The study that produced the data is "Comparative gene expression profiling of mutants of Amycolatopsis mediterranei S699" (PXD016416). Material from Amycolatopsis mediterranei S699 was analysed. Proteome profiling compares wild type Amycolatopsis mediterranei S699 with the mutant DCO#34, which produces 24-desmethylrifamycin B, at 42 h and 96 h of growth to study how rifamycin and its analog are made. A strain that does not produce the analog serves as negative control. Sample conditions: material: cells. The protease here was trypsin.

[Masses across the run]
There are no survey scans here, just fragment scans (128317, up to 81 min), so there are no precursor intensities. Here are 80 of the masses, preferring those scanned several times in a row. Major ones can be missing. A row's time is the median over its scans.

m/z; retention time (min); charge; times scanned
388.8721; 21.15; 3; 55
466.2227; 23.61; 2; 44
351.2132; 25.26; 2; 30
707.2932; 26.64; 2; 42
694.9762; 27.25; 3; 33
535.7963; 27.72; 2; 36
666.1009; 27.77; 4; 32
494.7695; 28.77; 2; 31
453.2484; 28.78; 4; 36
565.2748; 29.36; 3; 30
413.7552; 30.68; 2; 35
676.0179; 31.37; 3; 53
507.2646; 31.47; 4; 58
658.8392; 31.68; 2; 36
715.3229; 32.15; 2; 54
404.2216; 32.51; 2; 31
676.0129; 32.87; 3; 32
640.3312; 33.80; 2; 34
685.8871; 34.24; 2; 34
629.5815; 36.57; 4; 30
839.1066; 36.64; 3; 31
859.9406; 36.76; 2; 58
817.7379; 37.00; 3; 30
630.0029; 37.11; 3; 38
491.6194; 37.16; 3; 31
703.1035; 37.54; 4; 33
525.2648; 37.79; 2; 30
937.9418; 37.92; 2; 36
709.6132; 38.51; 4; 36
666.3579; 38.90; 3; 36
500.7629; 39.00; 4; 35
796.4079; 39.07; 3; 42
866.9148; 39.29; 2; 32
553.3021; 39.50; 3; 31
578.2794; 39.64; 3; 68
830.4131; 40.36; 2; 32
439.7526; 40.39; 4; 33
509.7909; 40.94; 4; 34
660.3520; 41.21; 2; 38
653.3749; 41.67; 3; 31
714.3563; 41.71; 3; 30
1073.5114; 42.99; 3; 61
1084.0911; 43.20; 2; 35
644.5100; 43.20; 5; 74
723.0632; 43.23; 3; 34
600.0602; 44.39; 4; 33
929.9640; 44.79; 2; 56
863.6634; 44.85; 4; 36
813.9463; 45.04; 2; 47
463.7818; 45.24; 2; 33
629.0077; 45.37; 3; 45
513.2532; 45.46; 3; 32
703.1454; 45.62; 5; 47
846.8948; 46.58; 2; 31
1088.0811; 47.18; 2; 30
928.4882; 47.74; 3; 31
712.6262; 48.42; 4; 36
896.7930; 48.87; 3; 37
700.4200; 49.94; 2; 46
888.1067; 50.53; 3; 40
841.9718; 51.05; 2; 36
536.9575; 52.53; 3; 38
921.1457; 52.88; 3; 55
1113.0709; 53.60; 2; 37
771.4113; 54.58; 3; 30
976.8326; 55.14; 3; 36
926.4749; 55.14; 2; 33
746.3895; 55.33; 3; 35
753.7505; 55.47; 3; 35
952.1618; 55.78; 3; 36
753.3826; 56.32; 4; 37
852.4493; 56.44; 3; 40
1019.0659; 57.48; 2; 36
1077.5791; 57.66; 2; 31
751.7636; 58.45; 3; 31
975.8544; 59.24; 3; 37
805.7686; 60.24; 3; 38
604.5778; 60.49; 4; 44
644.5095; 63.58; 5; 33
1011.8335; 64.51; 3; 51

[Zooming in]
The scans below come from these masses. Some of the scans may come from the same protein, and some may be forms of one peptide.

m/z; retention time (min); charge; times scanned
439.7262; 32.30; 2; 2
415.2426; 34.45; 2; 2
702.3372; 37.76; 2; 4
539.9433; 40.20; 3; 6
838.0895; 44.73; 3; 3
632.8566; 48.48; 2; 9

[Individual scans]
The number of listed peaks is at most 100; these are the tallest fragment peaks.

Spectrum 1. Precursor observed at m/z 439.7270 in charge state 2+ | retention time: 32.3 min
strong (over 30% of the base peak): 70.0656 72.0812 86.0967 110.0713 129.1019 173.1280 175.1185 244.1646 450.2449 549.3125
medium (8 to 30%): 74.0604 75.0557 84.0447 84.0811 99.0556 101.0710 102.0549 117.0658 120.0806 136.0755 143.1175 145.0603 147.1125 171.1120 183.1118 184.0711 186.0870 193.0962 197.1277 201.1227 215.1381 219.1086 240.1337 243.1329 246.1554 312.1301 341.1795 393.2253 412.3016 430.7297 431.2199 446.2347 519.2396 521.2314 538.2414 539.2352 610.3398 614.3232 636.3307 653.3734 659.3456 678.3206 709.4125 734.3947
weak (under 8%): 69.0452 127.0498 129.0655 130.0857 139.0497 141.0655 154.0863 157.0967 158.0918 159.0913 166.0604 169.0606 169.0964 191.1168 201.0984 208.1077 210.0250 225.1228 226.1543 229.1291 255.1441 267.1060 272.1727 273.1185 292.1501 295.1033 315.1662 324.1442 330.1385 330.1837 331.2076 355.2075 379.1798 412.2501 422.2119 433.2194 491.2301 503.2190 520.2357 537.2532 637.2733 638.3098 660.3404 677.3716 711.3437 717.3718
Ion assignments: y1 = 175.1185, y2 = 246.1554, y3 = 393.2253, y4 = 450.2449, y5 = 549.3125, y6 = 677.3716, y7 = 734.3947, b2 = 145.0603, b4 = 330.1385, y1-NH3 = 158.0918, y2-NH3 = 229.1291, y4-NH3 = 433.2194, y6-NH3 = 660.3404, y7-NH3 = 717.3718, b2-H2O = 127.0498, b3-H2O = 184.0711, b4-H2O = 312.1301, a2 = 117.0658, int. SGQ = 273.1185, immonium V = 72.0812, immonium Q-NH3 = 84.0447, immonium Q = 101.0710, immonium F = 120.0806
Top hit: GSGQVGFAR (confident)

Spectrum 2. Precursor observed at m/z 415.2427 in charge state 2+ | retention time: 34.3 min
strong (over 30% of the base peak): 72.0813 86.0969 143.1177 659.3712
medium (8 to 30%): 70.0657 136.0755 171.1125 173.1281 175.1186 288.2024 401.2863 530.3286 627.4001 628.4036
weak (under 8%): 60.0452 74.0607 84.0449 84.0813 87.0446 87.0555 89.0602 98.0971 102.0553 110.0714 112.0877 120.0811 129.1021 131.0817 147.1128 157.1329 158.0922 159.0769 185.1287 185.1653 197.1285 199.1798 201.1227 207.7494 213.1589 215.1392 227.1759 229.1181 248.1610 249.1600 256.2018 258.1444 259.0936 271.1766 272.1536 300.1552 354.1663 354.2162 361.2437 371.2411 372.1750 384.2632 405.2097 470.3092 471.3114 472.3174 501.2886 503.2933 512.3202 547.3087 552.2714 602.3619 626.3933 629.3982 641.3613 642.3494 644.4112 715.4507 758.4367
Ion assignments: y1 = 175.1186, y2 = 288.2024, y3 = 401.2863, y4 = 530.3286, y5 = 659.3712, y6 = 758.4367, b2 = 171.1125, b3 = 300.1552, y1-NH3 = 158.0922, y2-NH3 = 271.1766, y3-NH3 = 384.2632, y4-H2O = 512.3202, y5-H2O = 641.3613, y5-NH3 = 642.3494, a2 = 143.1177, int. LL-CO = 199.1798, int. LL = 227.1759, int. VE = 229.1181, int. EE = 259.0936, int. EEL-H2O = 354.1663, int. EEL = 372.1750, immonium V = 72.0813, immonium E-H2O = 84.0449, immonium L/I = 86.0969, immonium E = 102.0553, immonium R-NH3 = 112.0877
Top hit: AVEELLR (confident)
Another precursor seems to contribute: SLGVVPVR (2+), giving b2 = 201.1227, b3 = 258.1444, y3 = 371.2411, y4 = 470.3092, y6 = 626.3933

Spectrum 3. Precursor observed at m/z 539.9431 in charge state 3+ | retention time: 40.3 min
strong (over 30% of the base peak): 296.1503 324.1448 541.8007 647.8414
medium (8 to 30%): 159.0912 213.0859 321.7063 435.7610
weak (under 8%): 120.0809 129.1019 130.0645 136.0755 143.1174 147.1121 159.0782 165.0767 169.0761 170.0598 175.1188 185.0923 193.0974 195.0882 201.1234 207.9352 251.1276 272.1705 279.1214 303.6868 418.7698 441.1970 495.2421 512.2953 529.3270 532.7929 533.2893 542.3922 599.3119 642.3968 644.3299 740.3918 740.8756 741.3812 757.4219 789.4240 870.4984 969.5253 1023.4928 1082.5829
Ion assignments: y1 = 175.1188, y2 = 272.1705, y4 = 529.3270, y5 = 642.3968, y5++ = 321.7063, y6 = 757.4219, y7 = 870.4984, y7++ = 435.7610, y9 = 1082.5829, y9++ = 541.8007, y10++ = 599.3119, y11++ = 647.8414, y12++ = 740.8756, b2 = 324.1448, y4-NH3 = 512.2953, y6-NH3 = 740.3918, y9-H2O++ = 532.7929, y9-NH3++ = 533.2893, a2 = 296.1503, int. PD-CO = 185.0923, int. PD = 213.0859, int. DPDL = 441.1970, immonium W = 159.0912
Top hit: HWPDPDLDLTRPR (confident)

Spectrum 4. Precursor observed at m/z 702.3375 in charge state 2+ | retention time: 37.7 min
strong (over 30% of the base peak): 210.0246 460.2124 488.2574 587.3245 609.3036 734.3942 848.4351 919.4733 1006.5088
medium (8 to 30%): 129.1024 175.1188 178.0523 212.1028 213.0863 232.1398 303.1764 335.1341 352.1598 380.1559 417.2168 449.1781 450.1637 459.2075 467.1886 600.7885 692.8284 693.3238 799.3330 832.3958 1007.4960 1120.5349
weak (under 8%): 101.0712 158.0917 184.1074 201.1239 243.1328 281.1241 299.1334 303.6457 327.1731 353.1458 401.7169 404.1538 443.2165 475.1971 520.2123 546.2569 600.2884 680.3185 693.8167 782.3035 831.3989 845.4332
Ion assignments: y1 = 175.1188, y2 = 232.1398, y3 = 303.1764, y4 = 417.2168, y5 = 488.2574, y6 = 587.3245, y7 = 734.3942, y8 = 848.4351, y9 = 919.4733, y10 = 1006.5088, y12++ = 609.3036, y1-NH3 = 158.0917, y12-NH3++ = 600.7885, b4-H2O = 380.1559, b5-H2O = 467.1886, b8-H2O = 799.3330, prec-H2O++ = 693.3238, prec-NH3++ = 693.8167, int. PN-CO = 184.1074, int. PN = 212.1028, int. PNS-H2O = 281.1241, int. PNS = 299.1334
Top hit: EGPNSANFVANAGR (confident)

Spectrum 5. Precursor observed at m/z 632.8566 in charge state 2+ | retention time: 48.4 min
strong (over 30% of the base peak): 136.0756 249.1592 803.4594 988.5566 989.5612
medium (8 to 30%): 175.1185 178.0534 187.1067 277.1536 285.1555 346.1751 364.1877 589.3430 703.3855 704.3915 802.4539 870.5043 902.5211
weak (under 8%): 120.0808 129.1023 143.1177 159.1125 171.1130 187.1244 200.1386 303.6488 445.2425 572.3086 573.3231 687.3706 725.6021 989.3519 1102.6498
Ion assignments: y1 = 175.1185, y5 = 589.3430, y6 = 703.3855, y7 = 802.4539, y9 = 988.5566, b2 = 277.1536, b3 = 364.1877, b3-H2O = 346.1751, b4-H2O = 445.2425, a2 = 249.1592, int. GI-CO = 143.1177, int. SV-CO = 159.1125, int. GI = 171.1130, int. SV = 187.1067, immonium F = 120.0808, immonium Y = 136.0756
Top hit: YLSVVNPGIFR (confident)

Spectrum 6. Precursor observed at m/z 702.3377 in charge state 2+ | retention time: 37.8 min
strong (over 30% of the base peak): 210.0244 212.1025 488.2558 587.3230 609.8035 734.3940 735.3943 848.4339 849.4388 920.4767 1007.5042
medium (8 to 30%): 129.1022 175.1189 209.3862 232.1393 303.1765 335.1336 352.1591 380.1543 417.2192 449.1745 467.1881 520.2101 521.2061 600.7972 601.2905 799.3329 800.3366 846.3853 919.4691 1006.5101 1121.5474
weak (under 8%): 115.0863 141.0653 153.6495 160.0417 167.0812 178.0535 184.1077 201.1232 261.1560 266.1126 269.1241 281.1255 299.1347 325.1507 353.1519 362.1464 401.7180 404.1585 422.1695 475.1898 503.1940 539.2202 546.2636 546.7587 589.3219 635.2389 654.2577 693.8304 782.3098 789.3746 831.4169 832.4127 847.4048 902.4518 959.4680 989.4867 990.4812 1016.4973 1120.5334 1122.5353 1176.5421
Same precursor as scan 4 and at about the same time. The peaks in common include that scan's y3, y4, y5, y6, y7, y8, y9 and y10.
Ion assignments: y1 = 175.1189, y2 = 232.1393, y3 = 303.1765, y4 = 417.2192, y5 = 488.2558, y6 = 587.3230, y7 = 734.3940, y8 = 848.4339, y9 = 919.4691, y10 = 1006.5101, y9-NH3 = 902.4518, y10-NH3 = 989.4867, b3-H2O = 266.1126, b4-H2O = 380.1543, b5-H2O = 467.1881, b8-H2O = 799.3329, int. PN-CO = 184.1077, int. PN = 212.1025, int. GPN = 269.1241, int. PNS-H2O = 281.1255, int. PNS = 299.1347
Top hit: EGPNSANFVANAGR (confident)

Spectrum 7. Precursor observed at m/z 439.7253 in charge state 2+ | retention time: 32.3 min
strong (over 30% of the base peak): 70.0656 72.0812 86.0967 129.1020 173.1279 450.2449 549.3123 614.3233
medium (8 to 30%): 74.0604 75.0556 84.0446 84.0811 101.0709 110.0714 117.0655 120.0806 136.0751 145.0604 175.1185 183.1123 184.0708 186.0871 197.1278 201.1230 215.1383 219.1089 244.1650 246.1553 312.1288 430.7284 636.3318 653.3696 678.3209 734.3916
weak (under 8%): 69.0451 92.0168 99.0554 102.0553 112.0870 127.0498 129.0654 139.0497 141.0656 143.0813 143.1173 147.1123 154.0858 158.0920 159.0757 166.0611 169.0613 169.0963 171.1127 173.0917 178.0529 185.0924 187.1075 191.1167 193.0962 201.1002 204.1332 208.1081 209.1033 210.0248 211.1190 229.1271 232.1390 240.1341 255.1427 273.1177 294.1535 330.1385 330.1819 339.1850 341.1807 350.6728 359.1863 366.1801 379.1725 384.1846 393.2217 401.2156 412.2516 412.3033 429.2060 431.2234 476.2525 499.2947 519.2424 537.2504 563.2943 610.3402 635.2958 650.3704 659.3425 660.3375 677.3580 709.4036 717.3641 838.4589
The same precursor as scan 1 and at about the same time. Recurring here: that scan's b2, b4, y1, y2, y3, y4, y5 and y7.
Ion assignments: y1 = 175.1185, y2 = 246.1553, y3 = 393.2217, y4 = 450.2449, y5 = 549.3123, y6++ = 339.1850, y7 = 734.3916, b2 = 145.0604, b4 = 330.1385, b5 = 429.2060, y1-NH3 = 158.0920, y2-NH3 = 229.1271, y6-NH3 = 660.3375, y7-NH3 = 717.3641, y7-NH3++ = 359.1863, b2-H2O = 127.0498, b3-H2O = 184.0708, b4-H2O = 312.1288, a2 = 117.0655, a5 = 401.2156, int. SGQ = 273.1177, immonium V = 72.0812, immonium Q-NH3 = 84.0446, immonium Q = 101.0709, immonium R-NH3 = 112.0870, immonium F = 120.0806
Top hit: GSGQVGFAR (probable)

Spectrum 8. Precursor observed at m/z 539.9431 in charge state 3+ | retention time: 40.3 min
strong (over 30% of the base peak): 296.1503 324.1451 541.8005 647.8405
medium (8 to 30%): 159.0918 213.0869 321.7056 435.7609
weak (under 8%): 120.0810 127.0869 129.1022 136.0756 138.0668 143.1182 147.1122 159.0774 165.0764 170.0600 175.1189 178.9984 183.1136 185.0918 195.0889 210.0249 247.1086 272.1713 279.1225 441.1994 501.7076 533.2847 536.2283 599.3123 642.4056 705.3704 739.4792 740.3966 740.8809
The same precursor as scan 3 and at about the same time. The peaks in common include that scan's y2, y5, y5++, y7++, y9++, y10++, y11++ and y12++.
Ion assignments: y1 = 175.1189, y2 = 272.1713, y5 = 642.4056, y5++ = 321.7056, y7++ = 435.7609, y9++ = 541.8005, y10++ = 599.3123, y11++ = 647.8405, y12++ = 740.8809, b2 = 324.1451, b4 = 536.2283, y9-NH3++ = 533.2847, a2 = 296.1503, int. PD-CO = 185.0918, int. PD = 213.0869, int. DPDL = 441.1994, immonium W = 159.0918
Top hit: HWPDPDLDLTRPR (confident)

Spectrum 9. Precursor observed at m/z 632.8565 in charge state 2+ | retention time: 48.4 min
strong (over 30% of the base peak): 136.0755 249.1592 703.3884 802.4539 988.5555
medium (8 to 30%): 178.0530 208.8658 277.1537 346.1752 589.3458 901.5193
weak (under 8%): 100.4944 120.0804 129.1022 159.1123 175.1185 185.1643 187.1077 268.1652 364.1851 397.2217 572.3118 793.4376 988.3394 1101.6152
The same precursor as scan 5 and at about the same time. Shared peaks include scan 5's b2, b3, y1, y5, y6, y7 and y9.
Ion assignments: y1 = 175.1185, y5 = 589.3458, y6 = 703.3884, y7 = 802.4539, y8 = 901.5193, y9 = 988.5555, b2 = 277.1537, b3 = 364.1851, y5-NH3 = 572.3118, b3-H2O = 346.1752, a2 = 249.1592, int. SV-CO = 159.1123, int. SV = 187.1077, int. PGI = 268.1652, immonium F = 120.0804, immonium Y = 136.0755
Top hit: YLSVVNPGIFR (confident)

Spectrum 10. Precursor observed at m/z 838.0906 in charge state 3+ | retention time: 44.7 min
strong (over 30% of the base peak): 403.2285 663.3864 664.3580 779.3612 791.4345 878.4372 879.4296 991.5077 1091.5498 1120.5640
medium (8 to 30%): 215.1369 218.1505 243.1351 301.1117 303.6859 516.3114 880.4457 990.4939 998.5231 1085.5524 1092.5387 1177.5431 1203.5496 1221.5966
Ion assignments: none
Top hit: unassigned

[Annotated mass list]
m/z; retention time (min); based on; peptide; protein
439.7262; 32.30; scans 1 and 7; GSGQVGFAR; GNAT family acetyltransferase (A0A9R0P7W8)
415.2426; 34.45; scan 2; AVEELLR; Cytochrome P450 (A0A9R0U625)
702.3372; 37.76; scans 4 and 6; EGPNSANFVANAGR; GNAT family acetyltransferase (A0A9R0P7W8)
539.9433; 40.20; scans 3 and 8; HWPDPDLDLTRPR; Cytochrome P450 (A0A9R0U625)
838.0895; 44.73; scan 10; not assigned; -
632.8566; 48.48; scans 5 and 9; YLSVVNPGIFR; Cytochrome P450 (A0A9R0U625)

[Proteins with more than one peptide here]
- Scans 1, 4, 6 and 7: 2 peptides of GNAT family acetyltransferase (RAM_47035, A0A9R0P7W8). These scans cover residues 56-64 and 136-149 of its 149 residues.
- Scans 2, 3, 5, 8 and 9: 3 peptides of Cytochrome P450 (RAM_03335, A0A9R0U625). These scans cover residues 292-309 and 341-353 of its 420 residues.